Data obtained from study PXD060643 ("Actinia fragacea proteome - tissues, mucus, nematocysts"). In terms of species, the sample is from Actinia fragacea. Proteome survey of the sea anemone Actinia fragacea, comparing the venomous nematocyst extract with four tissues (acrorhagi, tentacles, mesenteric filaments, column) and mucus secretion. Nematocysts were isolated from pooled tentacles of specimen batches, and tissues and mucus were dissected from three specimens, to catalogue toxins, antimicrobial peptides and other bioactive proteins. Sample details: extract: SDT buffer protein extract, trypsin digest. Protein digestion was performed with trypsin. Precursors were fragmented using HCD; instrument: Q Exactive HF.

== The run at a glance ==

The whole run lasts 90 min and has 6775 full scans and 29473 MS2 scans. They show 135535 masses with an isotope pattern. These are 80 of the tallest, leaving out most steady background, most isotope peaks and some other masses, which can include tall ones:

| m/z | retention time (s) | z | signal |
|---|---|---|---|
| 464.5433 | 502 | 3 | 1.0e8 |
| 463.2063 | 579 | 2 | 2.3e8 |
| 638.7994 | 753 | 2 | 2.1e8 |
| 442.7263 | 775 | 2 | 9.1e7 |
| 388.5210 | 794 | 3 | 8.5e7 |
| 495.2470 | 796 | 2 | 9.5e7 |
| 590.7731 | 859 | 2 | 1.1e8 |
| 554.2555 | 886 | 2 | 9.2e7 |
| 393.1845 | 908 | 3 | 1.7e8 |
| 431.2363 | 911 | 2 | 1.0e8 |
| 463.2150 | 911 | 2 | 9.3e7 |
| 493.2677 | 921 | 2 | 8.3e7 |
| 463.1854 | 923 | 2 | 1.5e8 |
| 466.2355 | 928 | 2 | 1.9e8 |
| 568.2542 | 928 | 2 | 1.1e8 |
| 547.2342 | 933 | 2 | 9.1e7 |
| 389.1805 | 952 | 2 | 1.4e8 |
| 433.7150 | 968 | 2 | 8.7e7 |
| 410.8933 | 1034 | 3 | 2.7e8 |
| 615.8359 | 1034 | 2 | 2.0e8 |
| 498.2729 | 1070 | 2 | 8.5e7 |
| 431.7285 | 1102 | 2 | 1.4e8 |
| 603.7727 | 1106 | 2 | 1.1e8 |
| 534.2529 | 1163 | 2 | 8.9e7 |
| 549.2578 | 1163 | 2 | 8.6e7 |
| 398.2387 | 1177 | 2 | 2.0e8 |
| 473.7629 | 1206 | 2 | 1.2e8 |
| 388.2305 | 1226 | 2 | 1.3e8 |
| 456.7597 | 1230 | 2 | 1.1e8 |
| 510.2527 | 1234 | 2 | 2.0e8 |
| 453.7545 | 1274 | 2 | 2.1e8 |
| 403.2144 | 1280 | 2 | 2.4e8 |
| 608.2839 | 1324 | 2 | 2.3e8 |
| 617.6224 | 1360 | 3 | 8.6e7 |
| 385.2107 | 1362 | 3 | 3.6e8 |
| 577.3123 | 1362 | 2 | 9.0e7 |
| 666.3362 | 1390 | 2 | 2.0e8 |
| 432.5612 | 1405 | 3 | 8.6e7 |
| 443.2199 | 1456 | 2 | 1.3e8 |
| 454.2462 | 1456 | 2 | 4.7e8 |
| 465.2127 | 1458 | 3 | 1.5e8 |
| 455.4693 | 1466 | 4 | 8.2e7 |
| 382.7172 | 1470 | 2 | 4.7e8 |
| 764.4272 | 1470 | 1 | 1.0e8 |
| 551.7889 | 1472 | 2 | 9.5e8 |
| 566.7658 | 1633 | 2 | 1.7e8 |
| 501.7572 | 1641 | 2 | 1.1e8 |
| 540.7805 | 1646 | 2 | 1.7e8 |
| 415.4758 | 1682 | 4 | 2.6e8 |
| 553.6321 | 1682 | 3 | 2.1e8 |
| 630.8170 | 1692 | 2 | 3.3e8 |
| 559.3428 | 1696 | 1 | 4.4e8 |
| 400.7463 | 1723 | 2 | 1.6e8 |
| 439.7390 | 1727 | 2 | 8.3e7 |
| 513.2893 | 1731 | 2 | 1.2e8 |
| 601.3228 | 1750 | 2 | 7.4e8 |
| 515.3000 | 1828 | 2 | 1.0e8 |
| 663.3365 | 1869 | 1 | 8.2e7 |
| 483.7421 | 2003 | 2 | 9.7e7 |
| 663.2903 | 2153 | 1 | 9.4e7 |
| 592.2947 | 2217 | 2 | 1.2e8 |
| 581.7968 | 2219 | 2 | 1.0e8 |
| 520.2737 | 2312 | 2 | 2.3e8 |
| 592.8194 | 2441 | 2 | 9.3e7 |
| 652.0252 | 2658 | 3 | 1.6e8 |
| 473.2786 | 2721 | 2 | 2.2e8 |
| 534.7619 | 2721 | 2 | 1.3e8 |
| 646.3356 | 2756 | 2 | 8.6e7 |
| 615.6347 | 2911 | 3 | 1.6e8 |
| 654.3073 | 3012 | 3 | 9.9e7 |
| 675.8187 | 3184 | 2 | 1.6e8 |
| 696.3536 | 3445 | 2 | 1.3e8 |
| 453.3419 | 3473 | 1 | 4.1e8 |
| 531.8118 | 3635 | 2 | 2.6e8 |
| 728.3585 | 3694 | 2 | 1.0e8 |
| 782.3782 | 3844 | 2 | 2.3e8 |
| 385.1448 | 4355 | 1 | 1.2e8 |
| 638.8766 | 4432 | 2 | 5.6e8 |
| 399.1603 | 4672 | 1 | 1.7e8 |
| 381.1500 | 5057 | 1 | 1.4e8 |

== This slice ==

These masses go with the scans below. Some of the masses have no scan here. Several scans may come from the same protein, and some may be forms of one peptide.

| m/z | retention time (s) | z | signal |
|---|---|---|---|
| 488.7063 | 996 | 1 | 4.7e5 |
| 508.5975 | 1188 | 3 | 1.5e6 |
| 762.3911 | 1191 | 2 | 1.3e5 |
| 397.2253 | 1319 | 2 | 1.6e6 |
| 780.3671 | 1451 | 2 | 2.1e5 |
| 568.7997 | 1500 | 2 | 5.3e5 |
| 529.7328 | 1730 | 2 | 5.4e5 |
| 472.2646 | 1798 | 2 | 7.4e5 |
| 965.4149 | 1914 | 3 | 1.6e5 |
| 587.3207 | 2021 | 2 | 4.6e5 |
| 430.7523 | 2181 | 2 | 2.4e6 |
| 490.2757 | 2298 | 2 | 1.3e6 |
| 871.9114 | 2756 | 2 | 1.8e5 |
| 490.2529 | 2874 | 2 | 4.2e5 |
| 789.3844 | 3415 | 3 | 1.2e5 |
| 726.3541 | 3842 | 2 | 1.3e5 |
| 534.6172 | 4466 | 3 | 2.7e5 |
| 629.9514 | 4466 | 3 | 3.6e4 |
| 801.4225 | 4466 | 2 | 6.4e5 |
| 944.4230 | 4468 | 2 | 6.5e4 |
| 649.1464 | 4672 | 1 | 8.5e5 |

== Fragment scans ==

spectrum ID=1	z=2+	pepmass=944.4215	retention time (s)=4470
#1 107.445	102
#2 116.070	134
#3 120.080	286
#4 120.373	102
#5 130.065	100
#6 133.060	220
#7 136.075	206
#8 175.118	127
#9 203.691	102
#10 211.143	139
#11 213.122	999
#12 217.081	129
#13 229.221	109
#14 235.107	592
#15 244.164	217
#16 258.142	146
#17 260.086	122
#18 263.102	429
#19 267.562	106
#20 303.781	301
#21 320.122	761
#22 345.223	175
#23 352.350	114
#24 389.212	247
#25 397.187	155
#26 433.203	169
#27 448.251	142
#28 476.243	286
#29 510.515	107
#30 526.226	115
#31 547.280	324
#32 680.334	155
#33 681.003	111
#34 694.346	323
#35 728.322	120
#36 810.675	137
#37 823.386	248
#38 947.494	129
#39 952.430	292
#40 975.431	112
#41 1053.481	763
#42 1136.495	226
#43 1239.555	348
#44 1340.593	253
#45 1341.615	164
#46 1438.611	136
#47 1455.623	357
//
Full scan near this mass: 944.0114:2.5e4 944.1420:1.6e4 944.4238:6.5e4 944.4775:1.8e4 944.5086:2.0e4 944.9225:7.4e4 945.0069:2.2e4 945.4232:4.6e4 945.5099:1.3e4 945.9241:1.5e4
Shortlist:
- DFGLDTWTEEFASNQK [99%]
Protein: Uncharacterized protein LOC116286317 (LOC116286317, A0A6P8H7E4, Actinia tenebrosa)
Assigned peaks: y_3 = 389.212; y_4 = 476.243; y_5 = 547.280; y_6 = 694.346; y_7 = 823.386; y_8 = 952.430; y_9 = 1053.481; y_10 = 1239.555; y_11 = 1340.593; y_12 = 1455.623; y_12++ = 728.322; b_2 = 263.102; b_3 = 320.122; b_4 = 433.203; y_2-NH3 = 258.142; y_12-NH3 = 1438.611; a_2 = 235.107; internal-DT = 217.081; F immonium = 120.080

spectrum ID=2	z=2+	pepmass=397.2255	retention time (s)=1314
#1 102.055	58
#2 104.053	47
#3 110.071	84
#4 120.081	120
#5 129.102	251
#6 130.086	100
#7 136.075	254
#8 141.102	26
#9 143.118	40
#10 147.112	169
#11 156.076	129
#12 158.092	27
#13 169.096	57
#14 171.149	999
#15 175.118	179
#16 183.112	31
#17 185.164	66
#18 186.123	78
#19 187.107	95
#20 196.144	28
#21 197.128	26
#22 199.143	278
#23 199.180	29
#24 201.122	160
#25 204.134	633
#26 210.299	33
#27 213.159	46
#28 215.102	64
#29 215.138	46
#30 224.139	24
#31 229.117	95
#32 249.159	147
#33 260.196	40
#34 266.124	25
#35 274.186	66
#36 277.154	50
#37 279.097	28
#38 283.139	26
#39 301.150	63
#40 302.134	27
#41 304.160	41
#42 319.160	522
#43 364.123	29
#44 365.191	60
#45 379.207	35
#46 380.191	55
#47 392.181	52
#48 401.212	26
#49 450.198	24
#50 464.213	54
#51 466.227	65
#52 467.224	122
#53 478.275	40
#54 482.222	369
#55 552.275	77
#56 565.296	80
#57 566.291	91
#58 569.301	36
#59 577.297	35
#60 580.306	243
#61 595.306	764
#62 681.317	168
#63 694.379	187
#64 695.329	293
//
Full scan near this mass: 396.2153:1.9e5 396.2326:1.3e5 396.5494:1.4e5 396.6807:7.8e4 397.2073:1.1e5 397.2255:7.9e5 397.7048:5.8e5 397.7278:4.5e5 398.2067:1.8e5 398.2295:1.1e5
Shortlist:
- VVLYDGK [98%]
Protein: Actin-interacting protein 1 (LOC116298675, A0A6P8ICY5, Actinia tenebrosa)
Assigned peaks: y_1 = 147.112; y_2 = 204.134; y_3 = 319.160; y_4 = 482.222; y_5 = 595.306; y_6 = 694.379; b_2 = 199.143; y_1-H2O = 129.102; y_1-NH3 = 130.086; y_2-H2O = 186.123; y_2-NH3 = 187.107; y_3-H2O = 301.150; y_3-NH3 = 302.134; y_4-H2O = 464.213; y_5-H2O = 577.297; a_2 = 171.149; internal-VL-CO = 185.164; internal-VL = 213.159; internal-LY-CO = 249.159; internal-LY = 277.154; internal-YD = 279.097; internal-LYD = 392.181; Y immonium = 136.075

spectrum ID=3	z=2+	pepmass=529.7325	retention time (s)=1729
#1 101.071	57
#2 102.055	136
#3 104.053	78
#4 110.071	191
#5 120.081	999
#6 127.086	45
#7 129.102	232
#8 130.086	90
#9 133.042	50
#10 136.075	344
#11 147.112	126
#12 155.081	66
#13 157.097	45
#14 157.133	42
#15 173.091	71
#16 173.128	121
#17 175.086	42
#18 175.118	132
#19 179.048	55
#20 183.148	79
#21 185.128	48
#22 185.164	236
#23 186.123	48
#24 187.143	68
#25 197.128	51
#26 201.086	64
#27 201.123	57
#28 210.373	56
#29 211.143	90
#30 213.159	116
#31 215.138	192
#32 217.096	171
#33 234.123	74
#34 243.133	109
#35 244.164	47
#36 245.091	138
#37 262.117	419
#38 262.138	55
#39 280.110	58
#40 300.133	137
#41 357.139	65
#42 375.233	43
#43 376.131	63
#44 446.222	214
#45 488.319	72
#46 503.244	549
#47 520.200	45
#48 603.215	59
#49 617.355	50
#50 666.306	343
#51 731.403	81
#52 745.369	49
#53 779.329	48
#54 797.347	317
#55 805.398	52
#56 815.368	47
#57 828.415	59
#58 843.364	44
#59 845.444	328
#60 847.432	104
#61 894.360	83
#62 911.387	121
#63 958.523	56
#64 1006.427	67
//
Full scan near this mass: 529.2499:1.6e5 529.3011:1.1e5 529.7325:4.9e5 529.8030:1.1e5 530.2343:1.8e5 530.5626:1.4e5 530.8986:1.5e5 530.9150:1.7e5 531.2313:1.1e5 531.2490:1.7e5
Shortlist:
- FNMYGPSDK [99%]
Protein: Uncharacterized protein LOC116302554 (LOC116302554, A0A6P8IME2, Actinia tenebrosa)
Assigned peaks: y_1 = 147.112; y_2 = 262.138; y_4 = 446.222; y_5 = 503.244; y_6 = 666.306; y_7 = 797.347; y_8 = 911.387; b_2 = 262.117; y_1-H2O = 129.102; y_1-NH3 = 130.086; b_2-NH3 = 245.091; b_3-NH3 = 376.131; a_2 = 234.123; internal-GP-CO = 127.086; internal-GP = 155.081; internal-GPSD = 357.139; M immonium = 104.053; F immonium = 120.081; Y immonium = 136.075
Probable co-eluting peptide: VLNNELTVR, 2+, precursor 529.30. Ions: y_1 = 175.118; b_2 = 213.159; y_3 = 375.233; y_4 = 488.319; y_5 = 617.355; y_6 = 731.403; y_7 = 845.444; y_8 = 958.523

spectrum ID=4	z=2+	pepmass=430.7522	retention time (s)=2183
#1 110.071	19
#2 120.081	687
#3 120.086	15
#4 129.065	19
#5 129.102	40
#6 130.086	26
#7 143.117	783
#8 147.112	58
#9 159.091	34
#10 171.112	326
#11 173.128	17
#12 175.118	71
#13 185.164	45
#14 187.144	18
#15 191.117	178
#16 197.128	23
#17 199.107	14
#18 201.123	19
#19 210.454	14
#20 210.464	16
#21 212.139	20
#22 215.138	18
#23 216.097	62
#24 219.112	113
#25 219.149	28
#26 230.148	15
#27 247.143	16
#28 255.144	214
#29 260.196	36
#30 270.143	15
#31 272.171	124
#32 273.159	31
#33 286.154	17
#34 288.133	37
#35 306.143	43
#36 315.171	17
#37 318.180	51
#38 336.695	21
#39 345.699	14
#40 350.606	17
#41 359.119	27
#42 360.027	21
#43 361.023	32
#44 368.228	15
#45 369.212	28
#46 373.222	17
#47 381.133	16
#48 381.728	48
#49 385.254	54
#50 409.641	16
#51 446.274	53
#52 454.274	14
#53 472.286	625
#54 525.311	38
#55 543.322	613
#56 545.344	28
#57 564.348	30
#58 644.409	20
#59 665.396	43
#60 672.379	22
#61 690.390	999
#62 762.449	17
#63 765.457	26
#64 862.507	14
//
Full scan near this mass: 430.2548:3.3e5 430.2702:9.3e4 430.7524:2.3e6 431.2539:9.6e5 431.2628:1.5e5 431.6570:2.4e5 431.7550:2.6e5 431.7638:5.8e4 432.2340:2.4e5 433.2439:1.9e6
Shortlist:
- AVFASLPR [99%]
Protein: Actin-interacting protein 1 (LOC116298675, A0A6P8ICY5, Actinia tenebrosa)
Assigned peaks: y_1 = 175.118; y_2 = 272.171; y_3 = 385.254; y_4 = 472.286; y_5 = 543.322; y_6 = 690.390; y_6++ = 345.699; b_2 = 171.112; b_3 = 318.180; y_2-NH3 = 255.144; y_3-NH3 = 368.228; y_4-H2O = 454.274; y_5-H2O = 525.311; y_6-H2O = 672.379; y_6-H2O++ = 336.695; a_2 = 143.117; internal-SL-CO = 173.128; internal-FA-CO = 191.117; internal-SL = 201.123; internal-FA = 219.112; internal-VF-CO = 219.149; internal-VF = 247.143; internal-FAS-H2O = 288.133; internal-FAS = 306.143; internal-ASLP = 369.212; F immonium = 120.081

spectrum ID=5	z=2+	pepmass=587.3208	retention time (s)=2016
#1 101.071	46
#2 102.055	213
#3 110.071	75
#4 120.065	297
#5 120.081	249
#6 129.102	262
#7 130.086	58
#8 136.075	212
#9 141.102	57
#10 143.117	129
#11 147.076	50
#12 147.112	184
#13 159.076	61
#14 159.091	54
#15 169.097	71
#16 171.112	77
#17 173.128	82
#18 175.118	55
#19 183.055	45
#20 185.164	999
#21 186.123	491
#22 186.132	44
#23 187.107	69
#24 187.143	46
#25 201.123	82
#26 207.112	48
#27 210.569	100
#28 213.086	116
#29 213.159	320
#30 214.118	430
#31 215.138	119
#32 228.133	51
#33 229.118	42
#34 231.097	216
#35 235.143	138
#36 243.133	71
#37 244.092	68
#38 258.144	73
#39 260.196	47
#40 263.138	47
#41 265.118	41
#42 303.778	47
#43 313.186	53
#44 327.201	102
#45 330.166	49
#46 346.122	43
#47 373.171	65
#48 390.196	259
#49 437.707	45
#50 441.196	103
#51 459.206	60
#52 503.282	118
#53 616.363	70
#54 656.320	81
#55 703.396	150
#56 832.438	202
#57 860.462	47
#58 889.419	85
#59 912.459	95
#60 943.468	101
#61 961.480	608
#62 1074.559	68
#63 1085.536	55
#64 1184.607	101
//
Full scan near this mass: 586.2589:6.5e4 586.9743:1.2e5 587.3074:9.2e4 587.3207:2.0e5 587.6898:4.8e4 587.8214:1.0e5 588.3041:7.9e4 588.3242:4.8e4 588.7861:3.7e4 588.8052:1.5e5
Shortlist:
- VIEESLQDLK [99%]
Protein: Protein enabled homolog isoform X1 (LOC116307671, A0A6P8J2M8, Actinia tenebrosa)
Assigned peaks: y_1 = 147.112; y_2 = 260.196; y_4 = 503.282; y_5 = 616.363; y_6 = 703.396; y_7 = 832.438; y_8 = 961.480; y_9 = 1074.559; b_2 = 213.159; y_1-H2O = 129.102; y_1-NH3 = 130.086; y_8-H2O = 943.468; a_2 = 185.164; internal-ESL = 330.166; internal-EES = 346.122; internal-IEES = 459.206; Q immonium = 101.071; E immonium = 102.055

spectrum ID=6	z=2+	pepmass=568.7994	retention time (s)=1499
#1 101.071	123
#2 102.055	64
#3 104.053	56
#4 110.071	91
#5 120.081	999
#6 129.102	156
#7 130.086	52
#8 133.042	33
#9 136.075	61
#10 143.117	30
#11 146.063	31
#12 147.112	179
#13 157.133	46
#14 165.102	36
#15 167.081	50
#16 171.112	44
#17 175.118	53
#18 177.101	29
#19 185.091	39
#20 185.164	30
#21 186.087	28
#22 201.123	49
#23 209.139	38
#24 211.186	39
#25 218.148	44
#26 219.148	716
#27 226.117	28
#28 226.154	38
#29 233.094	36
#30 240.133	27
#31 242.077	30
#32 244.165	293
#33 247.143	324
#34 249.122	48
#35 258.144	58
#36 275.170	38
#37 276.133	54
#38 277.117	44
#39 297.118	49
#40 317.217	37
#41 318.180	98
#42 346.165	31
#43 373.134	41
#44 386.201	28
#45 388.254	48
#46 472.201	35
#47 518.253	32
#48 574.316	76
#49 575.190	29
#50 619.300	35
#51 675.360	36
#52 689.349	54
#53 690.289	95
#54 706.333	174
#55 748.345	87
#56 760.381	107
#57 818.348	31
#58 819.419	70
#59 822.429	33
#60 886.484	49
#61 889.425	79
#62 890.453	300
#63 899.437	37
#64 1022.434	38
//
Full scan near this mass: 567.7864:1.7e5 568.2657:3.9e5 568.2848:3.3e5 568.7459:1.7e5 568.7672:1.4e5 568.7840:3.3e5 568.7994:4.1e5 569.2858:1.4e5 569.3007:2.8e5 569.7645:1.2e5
Shortlist:
- FVALSTNEQK [99%]
Protein: Glucose-6-phosphate isomerase (LOC116289815, A0A6P8HIW4, Actinia tenebrosa)
Assigned peaks: y_1 = 147.112; y_2 = 275.170; y_4 = 518.253; y_5 = 619.300; y_6 = 706.333; y_7 = 819.419; y_8 = 890.453; b_2 = 247.143; b_3 = 318.180; y_1-H2O = 129.102; y_1-NH3 = 130.086; y_2-NH3 = 258.144; y_3-H2O = 386.201; a_2 = 219.148; internal-VA-CO = 143.117; internal-VA = 171.112; internal-LS = 201.123; Q immonium = 101.071; E immonium = 102.055; F immonium = 120.081

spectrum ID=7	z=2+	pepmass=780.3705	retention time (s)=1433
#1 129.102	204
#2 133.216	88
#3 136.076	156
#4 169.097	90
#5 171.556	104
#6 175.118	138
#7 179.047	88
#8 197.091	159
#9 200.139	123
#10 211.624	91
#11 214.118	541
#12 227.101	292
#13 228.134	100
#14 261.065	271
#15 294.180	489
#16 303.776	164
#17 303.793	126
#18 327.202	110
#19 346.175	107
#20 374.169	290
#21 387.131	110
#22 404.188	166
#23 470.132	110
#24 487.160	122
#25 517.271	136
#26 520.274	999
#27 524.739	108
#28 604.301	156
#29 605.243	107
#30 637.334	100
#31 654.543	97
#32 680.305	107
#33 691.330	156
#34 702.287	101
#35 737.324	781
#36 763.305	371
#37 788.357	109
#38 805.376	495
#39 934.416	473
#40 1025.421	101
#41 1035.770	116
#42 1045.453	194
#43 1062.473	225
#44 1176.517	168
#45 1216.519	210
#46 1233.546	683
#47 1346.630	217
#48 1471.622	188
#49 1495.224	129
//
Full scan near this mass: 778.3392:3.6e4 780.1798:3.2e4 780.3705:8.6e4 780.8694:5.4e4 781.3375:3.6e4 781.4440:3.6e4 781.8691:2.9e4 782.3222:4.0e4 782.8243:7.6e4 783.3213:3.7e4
Shortlist:
- VNLGNQENSSLNDR [99%]
Protein: TBC1 domain family member 12-like (LOC116298063, A0A6P8I0Z7, Actinia tenebrosa)
Assigned peaks: y_1 = 175.118; y_3 = 404.188; y_4 = 517.271; y_5 = 604.301; y_6 = 691.330; y_7 = 805.376; y_8 = 934.416; y_9 = 1062.473; y_10 = 1176.517; y_11 = 1233.546; y_12 = 1346.630; b_2 = 214.118; b_3 = 327.202; y_7-NH3 = 788.357; y_9-NH3 = 1045.453; y_11-NH3 = 1216.519; b_2-NH3 = 197.091; internal-NL-CO = 200.139; internal-NL = 228.134

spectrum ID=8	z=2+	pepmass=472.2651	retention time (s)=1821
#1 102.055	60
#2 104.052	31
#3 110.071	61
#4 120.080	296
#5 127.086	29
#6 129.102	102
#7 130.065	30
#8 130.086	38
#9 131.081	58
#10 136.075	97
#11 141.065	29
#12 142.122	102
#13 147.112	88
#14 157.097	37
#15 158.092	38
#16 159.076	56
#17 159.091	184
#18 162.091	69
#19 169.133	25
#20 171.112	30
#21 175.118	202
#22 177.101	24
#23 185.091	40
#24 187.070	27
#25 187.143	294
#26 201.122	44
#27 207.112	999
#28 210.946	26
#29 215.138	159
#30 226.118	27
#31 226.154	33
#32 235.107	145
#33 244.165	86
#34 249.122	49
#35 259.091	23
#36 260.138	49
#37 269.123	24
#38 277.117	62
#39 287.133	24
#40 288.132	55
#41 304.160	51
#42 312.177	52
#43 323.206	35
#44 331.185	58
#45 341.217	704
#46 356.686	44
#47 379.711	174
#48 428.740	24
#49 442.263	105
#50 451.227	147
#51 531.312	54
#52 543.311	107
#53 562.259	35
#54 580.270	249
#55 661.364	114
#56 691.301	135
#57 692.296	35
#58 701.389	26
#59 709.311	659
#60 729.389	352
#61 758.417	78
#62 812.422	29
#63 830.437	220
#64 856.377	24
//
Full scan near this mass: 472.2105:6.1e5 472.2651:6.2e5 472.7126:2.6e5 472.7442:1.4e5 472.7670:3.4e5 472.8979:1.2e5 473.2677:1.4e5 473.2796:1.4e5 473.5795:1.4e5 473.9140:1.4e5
Shortlist:
- ITWTTPPK [99%]
Protein: Uncharacterized protein LOC116286317 (LOC116286317, A0A6P8H7E4, Actinia tenebrosa)
Assigned peaks: y_1 = 147.112; y_2 = 244.165; y_3 = 341.217; y_4 = 442.263; y_5 = 543.311; y_6 = 729.389; y_7 = 830.437; b_2 = 215.138; y_1-H2O = 129.102; y_1-NH3 = 130.086; y_2-H2O = 226.154; y_3-H2O = 323.206; y_6-NH3++ = 356.686; y_7-H2O = 812.422; a_2 = 187.143; W immonium = 159.091

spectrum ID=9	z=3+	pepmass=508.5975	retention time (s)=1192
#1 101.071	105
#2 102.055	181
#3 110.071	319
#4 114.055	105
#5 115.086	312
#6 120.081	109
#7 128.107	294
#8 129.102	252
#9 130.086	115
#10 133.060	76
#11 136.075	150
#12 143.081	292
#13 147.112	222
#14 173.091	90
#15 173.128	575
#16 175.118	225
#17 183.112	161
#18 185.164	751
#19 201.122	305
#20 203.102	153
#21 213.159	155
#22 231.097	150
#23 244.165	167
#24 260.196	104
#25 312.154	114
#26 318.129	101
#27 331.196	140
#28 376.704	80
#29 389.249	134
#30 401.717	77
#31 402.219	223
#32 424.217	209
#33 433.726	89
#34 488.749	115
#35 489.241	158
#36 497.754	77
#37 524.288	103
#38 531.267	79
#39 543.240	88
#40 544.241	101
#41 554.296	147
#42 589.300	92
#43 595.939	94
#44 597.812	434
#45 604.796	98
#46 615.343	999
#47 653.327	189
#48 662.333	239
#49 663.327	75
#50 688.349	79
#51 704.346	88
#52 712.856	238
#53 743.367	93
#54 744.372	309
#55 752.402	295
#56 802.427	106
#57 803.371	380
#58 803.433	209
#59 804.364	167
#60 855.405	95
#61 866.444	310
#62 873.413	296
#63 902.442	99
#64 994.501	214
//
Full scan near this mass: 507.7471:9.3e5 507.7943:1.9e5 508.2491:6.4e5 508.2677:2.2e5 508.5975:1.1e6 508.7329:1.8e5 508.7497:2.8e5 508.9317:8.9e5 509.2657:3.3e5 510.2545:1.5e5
Shortlist:
- VTESLQNHPETIR [99%]
Protein: Uncharacterized protein LOC116293538 isoform X1 (LOC116293538, A0A6P8HKE0, Actinia tenebrosa)
Assigned peaks: y_1 = 175.118; y_3 = 389.249; y_5 = 615.343; y_6 = 752.402; y_6++ = 376.704; y_7 = 866.444; y_7++ = 433.726; y_8 = 994.501; y_8++ = 497.754; y_9++ = 554.296; y_10++ = 597.812; y_11++ = 662.333; y_12++ = 712.856; b_2 = 201.122; y_8-H2O++ = 488.749; y_8-NH3++ = 489.241; y_10-NH3++ = 589.300; y_11-H2O++ = 653.327; y_12-NH3++ = 704.346; b_2-H2O = 183.112; b_3-H2O = 312.154; a_2 = 173.128; internal-TE-CO = 203.102; internal-TE = 231.097; internal-TES = 318.129; Q immonium = 101.071; E immonium = 102.055; H immonium = 110.071

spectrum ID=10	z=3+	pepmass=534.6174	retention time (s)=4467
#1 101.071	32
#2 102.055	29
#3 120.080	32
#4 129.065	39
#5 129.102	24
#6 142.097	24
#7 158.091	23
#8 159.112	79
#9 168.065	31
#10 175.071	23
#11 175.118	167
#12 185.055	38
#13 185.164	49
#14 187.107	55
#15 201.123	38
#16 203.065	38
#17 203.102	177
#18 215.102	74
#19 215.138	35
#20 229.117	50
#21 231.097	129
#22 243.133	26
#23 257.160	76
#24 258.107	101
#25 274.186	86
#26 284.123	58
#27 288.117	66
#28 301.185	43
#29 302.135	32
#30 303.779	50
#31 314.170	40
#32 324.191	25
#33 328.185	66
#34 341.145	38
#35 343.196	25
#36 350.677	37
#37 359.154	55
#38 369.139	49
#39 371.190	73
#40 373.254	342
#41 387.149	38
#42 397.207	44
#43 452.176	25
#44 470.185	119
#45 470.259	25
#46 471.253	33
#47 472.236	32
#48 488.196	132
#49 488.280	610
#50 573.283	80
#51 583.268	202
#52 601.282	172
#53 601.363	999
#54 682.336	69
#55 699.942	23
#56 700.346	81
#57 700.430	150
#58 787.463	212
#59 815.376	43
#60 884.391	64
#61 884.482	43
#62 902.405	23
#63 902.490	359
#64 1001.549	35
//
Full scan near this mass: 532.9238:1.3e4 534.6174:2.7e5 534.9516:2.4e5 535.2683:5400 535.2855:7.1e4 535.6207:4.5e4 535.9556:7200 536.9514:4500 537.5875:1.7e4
Shortlist:
- TEGAELVDSVLDVVR [99%]
Protein: Tubulin beta chain (LOC116303497, A0A6P8IPW0, Actinia tenebrosa)
Assigned peaks: y_1 = 175.118; y_2 = 274.186; y_3 = 373.254; y_4 = 488.280; y_5 = 601.363; y_5++ = 301.185; y_6 = 700.430; y_7 = 787.463; y_8 = 902.490; y_9 = 1001.549; b_2 = 231.097; b_3 = 288.117; b_4 = 359.154; b_5 = 488.196; b_6 = 601.282; b_7 = 700.346; b_8 = 815.376; b_9 = 902.405; y_1-NH3 = 158.091; y_2-NH3 = 257.160; y_4-NH3 = 471.253; y_8-H2O = 884.482; b_4-H2O = 341.145; b_5-H2O = 470.185; b_6-H2O = 583.268; b_7-H2O = 682.336; b_9-H2O = 884.391; a_2 = 203.102; a_6 = 573.283; internal-GA-CO = 101.071; internal-GA = 129.065; internal-SV-CO = 159.112; internal-DS-CO = 175.071; internal-DS-H2O = 185.055; internal-SV = 187.107; internal-LD-CO = 201.123; internal-DS = 203.065; internal-VD = 215.102; internal-EL-CO = 215.138; internal-LD = 229.117; internal-EL = 243.133; internal-EGA = 258.107; internal-VDS-H2O = 284.123; internal-VDS = 302.135; internal-AEL = 314.170; internal-LVD = 328.185; internal-GAEL = 371.190; internal-EGAE = 387.149; E immonium = 102.055

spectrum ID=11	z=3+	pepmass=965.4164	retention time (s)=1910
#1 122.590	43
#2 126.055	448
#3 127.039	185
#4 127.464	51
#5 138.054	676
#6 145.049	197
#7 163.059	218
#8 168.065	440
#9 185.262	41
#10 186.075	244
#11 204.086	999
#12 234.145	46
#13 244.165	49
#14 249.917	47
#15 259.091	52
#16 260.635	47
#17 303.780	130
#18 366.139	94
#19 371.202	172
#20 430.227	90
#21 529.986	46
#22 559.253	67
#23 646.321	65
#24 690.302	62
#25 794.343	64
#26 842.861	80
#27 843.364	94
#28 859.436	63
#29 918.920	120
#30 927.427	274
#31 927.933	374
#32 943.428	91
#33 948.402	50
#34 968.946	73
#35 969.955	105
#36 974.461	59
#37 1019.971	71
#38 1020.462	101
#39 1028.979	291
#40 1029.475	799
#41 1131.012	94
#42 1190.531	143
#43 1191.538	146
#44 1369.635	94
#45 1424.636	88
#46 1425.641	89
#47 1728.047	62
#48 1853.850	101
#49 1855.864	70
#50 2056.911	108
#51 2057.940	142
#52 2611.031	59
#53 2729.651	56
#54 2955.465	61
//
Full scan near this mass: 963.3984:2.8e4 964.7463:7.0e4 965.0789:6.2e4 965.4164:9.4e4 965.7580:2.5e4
Shortlist:
- LTNTSFSEDFQNVHSK, glycosylated (about 1038 Da of glycan, composition uncertain), taking the precursor as the M+2 isotope peak [90%]
Protein: Uncharacterized protein LOC116305028 (LOC116305028, A0A6P8IUU8, Actinia tenebrosa)
Assigned peaks: y_2 = 234.145; y_3 = 371.202; y_7 = 859.436; y_8 = 974.461; y_10 = 1190.531; y_12 = 1424.636; b_4 = 430.227; b_6-H2O = 646.321; HexNAc fragment oxonium = 138.054; HexNAc-2H2O oxonium = 168.065; HexNAc-H2O oxonium = 186.075; HexNAc oxonium = 204.086; HexHexNAc oxonium = 366.139; Y0++ = 927.427; Y1++ = 1028.979; Y0 = 1853.850; Y0++ iso1 = 927.933; y_10 iso1 = 1191.538; y_12 iso1 = 1425.641

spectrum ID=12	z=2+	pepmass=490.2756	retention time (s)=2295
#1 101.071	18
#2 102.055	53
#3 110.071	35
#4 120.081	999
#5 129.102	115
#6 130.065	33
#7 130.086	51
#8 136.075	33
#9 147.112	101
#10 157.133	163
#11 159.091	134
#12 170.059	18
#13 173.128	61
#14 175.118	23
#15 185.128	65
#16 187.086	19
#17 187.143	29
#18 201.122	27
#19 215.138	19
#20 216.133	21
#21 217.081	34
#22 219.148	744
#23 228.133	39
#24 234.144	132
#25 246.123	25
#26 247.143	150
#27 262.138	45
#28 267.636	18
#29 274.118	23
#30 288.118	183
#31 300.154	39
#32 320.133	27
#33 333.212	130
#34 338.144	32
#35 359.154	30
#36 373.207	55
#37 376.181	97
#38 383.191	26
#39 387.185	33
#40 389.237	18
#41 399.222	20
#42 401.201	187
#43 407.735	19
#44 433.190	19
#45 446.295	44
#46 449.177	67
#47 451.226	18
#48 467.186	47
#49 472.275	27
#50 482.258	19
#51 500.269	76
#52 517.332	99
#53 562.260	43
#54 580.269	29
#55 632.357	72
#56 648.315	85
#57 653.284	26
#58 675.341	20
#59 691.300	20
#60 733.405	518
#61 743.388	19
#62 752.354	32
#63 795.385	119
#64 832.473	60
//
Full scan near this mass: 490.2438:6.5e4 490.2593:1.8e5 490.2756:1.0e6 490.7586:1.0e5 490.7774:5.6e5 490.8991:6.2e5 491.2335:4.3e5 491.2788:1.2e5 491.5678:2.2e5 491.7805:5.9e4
Shortlist:
- FVTDALVSK [99%]
Protein: Uncharacterized protein LOC116286317 (LOC116286317, A0A6P8H7E4, Actinia tenebrosa)
Assigned peaks: y_1 = 147.112; y_2 = 234.144; y_3 = 333.212; y_4 = 446.295; y_5 = 517.332; y_6 = 632.357; y_7 = 733.405; y_8 = 832.473; b_2 = 247.143; y_1-H2O = 129.102; y_1-NH3 = 130.086; y_2-H2O = 216.133; y_4-NH3++ = 215.138; y_8-H2O++ = 407.735; a_2 = 219.148; internal-AL-CO = 157.133; internal-VT-CO = 173.128; internal-AL = 185.128; internal-VT = 201.122; internal-TD = 217.081; internal-TDA = 288.118; internal-DAL = 300.154; internal-VTDA = 387.185; internal-DALV = 399.222; internal-TDAL = 401.201; F immonium = 120.081
Probable co-eluting peptide: EAHELESWINDK, 3+, precursor 490.90. Ions: y_2 = 262.138; b_3 = 338.144; y_3 = 376.181; b_4 = 467.186; b_5 = 580.269; y_5 = 675.341

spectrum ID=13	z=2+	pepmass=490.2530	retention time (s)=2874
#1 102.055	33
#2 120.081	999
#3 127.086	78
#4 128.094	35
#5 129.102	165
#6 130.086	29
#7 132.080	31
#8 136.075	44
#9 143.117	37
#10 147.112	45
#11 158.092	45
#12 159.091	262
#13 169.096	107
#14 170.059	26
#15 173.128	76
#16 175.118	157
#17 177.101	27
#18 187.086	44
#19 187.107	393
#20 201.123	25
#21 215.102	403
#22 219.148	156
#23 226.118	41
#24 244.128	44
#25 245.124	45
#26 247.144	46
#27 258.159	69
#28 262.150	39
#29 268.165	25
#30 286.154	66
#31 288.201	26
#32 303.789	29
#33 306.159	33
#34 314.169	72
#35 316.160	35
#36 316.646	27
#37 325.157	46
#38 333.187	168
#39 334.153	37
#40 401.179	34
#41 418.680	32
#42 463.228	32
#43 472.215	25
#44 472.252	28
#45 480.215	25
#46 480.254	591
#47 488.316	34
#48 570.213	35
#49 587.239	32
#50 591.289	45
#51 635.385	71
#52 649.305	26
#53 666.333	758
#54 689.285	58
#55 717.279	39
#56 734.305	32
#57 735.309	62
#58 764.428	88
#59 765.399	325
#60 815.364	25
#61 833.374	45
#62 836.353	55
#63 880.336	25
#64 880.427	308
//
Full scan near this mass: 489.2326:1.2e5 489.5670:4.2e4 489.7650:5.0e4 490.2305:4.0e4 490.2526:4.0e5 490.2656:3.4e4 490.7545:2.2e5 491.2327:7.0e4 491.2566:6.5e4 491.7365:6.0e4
Shortlist:
- VDVWFASR [99%]
Protein: Large ribosomal subunit protein uL6 (LOC116300284, A0A6P8IC26, Actinia tenebrosa)
Assigned peaks: y_1 = 175.118; y_2 = 262.150; y_3 = 333.187; y_4 = 480.254; y_5 = 666.333; y_6 = 765.399; y_7 = 880.427; b_2 = 215.102; b_3 = 314.169; y_1-NH3 = 158.092; y_2-NH3 = 245.124; y_3-NH3 = 316.160; y_4-NH3 = 463.228; y_5-NH3 = 649.305; y_5-NH3++ = 325.157; a_2 = 187.107; internal-VW-CO = 258.159; internal-VW = 286.154; internal-WF-CO = 306.159; internal-WF = 334.153; internal-DVW = 401.179; F immonium = 120.081; W immonium = 159.091

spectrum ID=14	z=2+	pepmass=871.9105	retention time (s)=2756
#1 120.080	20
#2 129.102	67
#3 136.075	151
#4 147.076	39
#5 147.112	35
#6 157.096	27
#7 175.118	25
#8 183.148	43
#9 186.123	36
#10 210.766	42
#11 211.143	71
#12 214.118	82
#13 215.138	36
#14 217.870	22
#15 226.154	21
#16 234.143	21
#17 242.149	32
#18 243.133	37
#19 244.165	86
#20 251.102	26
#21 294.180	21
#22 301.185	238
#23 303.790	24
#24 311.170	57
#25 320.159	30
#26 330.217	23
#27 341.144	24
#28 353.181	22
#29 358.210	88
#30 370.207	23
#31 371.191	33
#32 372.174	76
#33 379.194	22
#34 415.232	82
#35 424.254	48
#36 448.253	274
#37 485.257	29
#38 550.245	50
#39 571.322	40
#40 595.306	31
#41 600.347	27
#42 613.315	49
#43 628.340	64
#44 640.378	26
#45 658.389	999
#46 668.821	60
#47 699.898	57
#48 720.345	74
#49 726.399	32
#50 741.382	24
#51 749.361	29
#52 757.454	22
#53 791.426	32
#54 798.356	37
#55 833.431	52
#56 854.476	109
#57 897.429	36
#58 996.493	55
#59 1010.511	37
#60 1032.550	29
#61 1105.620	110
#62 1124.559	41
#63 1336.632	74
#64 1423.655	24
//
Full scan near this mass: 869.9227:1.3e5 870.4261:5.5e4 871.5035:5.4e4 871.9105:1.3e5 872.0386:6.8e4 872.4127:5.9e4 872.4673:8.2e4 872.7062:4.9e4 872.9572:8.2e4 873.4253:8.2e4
Shortlist:
- VGYSPDGAYLGISNDSK [99%]
Protein: Actin-interacting protein 1 (LOC116298675, A0A6P8ICY5, Actinia tenebrosa)
Assigned peaks: y_1 = 147.112; y_2 = 234.143; y_5 = 550.245; y_7 = 720.345; y_8 = 833.431; y_9 = 996.493; y_11 = 1124.559; y_13 = 1336.632; y_13++ = 668.821; y_14 = 1423.655; b_2 = 157.096; b_3 = 320.159; a_2 = 129.102; Y immonium = 136.075

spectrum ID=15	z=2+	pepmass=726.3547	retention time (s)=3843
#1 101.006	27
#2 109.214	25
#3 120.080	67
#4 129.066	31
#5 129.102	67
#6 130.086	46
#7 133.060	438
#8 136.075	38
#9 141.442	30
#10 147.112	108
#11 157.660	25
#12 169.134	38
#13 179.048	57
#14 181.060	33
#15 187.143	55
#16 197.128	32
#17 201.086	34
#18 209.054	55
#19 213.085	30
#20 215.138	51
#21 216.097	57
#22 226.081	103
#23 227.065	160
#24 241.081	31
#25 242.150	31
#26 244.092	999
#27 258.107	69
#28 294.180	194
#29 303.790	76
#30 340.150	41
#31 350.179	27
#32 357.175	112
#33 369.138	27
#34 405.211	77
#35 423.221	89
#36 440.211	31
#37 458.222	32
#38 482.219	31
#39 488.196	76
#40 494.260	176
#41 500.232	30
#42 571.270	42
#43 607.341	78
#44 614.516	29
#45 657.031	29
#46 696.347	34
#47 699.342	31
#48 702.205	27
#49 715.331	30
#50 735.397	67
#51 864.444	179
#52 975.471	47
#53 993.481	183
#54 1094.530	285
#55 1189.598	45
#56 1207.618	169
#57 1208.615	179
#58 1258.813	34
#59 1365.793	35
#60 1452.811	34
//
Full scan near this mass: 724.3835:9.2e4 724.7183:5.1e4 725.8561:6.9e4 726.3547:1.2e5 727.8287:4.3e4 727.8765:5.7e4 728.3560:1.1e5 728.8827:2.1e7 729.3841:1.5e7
Shortlist: unknown

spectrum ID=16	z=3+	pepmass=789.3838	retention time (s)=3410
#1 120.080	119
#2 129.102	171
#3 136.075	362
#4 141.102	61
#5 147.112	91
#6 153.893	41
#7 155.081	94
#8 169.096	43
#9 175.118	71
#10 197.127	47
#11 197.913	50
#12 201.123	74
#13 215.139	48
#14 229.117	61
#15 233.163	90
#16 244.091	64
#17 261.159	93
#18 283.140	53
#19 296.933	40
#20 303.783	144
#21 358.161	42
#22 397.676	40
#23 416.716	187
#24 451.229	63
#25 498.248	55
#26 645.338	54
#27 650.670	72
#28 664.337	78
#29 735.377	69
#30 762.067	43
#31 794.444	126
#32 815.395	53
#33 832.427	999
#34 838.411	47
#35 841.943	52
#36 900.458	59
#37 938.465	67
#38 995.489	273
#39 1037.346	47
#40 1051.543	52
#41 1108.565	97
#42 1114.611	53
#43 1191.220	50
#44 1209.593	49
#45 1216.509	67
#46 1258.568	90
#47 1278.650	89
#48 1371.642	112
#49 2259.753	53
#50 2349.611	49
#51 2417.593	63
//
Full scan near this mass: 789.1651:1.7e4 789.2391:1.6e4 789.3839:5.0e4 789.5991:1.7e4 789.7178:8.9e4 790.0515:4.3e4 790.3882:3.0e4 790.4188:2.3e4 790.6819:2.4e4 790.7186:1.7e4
Shortlist:
- KTPSGMANLNDELYPANVFER [90%]
Protein: non-specific serine/threonine protein kinase (LOC116293636, A0A6P8HKP4, Actinia tenebrosa)
Assigned peaks: y_1 = 175.118; y_3 = 451.229; y_5 = 664.337; y_6 = 735.377; y_7 = 832.427; y_7++ = 416.716; y_8 = 995.489; y_8++ = 498.248; y_9 = 1108.565; b_9 = 900.458; b_12 = 1258.568; b_13 = 1371.642; y_7-NH3 = 815.395; internal-PA-CO = 141.102; internal-PA = 169.096; internal-PAN = 283.140; internal-DEL = 358.161; F immonium = 120.080; Y immonium = 136.075

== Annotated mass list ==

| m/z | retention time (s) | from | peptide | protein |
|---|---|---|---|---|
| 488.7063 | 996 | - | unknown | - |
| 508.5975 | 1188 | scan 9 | VTESLQNHPETIR | Uncharacterized protein LOC116293538 isoform X1 (A0A6P8HKE0) |
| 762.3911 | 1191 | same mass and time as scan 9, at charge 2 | VTESLQNHPETIR | Uncharacterized protein LOC116293538 isoform X1 (A0A6P8HKE0) |
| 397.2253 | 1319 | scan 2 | VVLYDGK | Actin-interacting protein 1 (A0A6P8ICY5) |
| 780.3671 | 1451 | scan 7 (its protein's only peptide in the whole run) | VNLGNQENSSLNDR | TBC1 domain family member 12-like (A0A6P8I0Z7) (rests on one peptide) |
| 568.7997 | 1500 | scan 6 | FVALSTNEQK | Glucose-6-phosphate isomerase (A0A6P8HIW4) |
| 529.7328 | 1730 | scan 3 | FNMYGPSDK | Uncharacterized protein LOC116302554 (A0A6P8IME2) |
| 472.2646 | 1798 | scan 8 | ITWTTPPK | Uncharacterized protein LOC116286317 (A0A6P8H7E4) |
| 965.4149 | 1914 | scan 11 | LTNTSFSEDFQNVHSK carrying about 1038 Da of N-glycan of unsettled composition, taking the precursor as the M+2 isotope peak | Uncharacterized protein LOC116305028 (A0A6P8IUU8) |
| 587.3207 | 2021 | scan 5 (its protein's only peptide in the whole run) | VIEESLQDLK | Protein enabled homolog isoform X1 (A0A6P8J2M8) (rests on one peptide) |
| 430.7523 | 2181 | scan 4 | AVFASLPR | Actin-interacting protein 1 (A0A6P8ICY5) |
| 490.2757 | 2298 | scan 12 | FVTDALVSK | Uncharacterized protein LOC116286317 (A0A6P8H7E4) |
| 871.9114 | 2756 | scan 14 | VGYSPDGAYLGISNDSK | Actin-interacting protein 1 (A0A6P8ICY5) |
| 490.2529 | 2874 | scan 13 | VDVWFASR | Large ribosomal subunit protein uL6 (A0A6P8IC26) |
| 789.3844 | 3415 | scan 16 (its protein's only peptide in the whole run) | KTPSGMANLNDELYPANVFER | non-specific serine/threonine protein kinase (A0A6P8HKP4) (rests on one peptide) |
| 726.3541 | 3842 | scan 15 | unknown | - |
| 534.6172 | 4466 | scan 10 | TEGAELVDSVLDVVR | Tubulin beta chain (A0A6P8IPW0) |
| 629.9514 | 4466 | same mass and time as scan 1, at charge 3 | DFGLDTWTEEFASNQK | Uncharacterized protein LOC116286317 (A0A6P8H7E4) |
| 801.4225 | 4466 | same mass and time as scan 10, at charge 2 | TEGAELVDSVLDVVR | Tubulin beta chain (A0A6P8IPW0) |
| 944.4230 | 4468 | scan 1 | DFGLDTWTEEFASNQK | Uncharacterized protein LOC116286317 (A0A6P8H7E4) |
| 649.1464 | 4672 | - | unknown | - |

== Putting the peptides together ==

- Scans 1, 8 and 12: 3 peptides of Uncharacterized protein LOC116286317 (LOC116286317, A0A6P8H7E4, Actinia tenebrosa). These scans cover residues 60-75, 463-471 and 476-483 of its 521 residues.
- Scans 2, 4 and 14: 3 peptides of Actin-interacting protein 1 (LOC116298675, A0A6P8ICY5, Actinia tenebrosa). These scans cover residues 7-14, 213-219 and 495-511 of its 607 residues.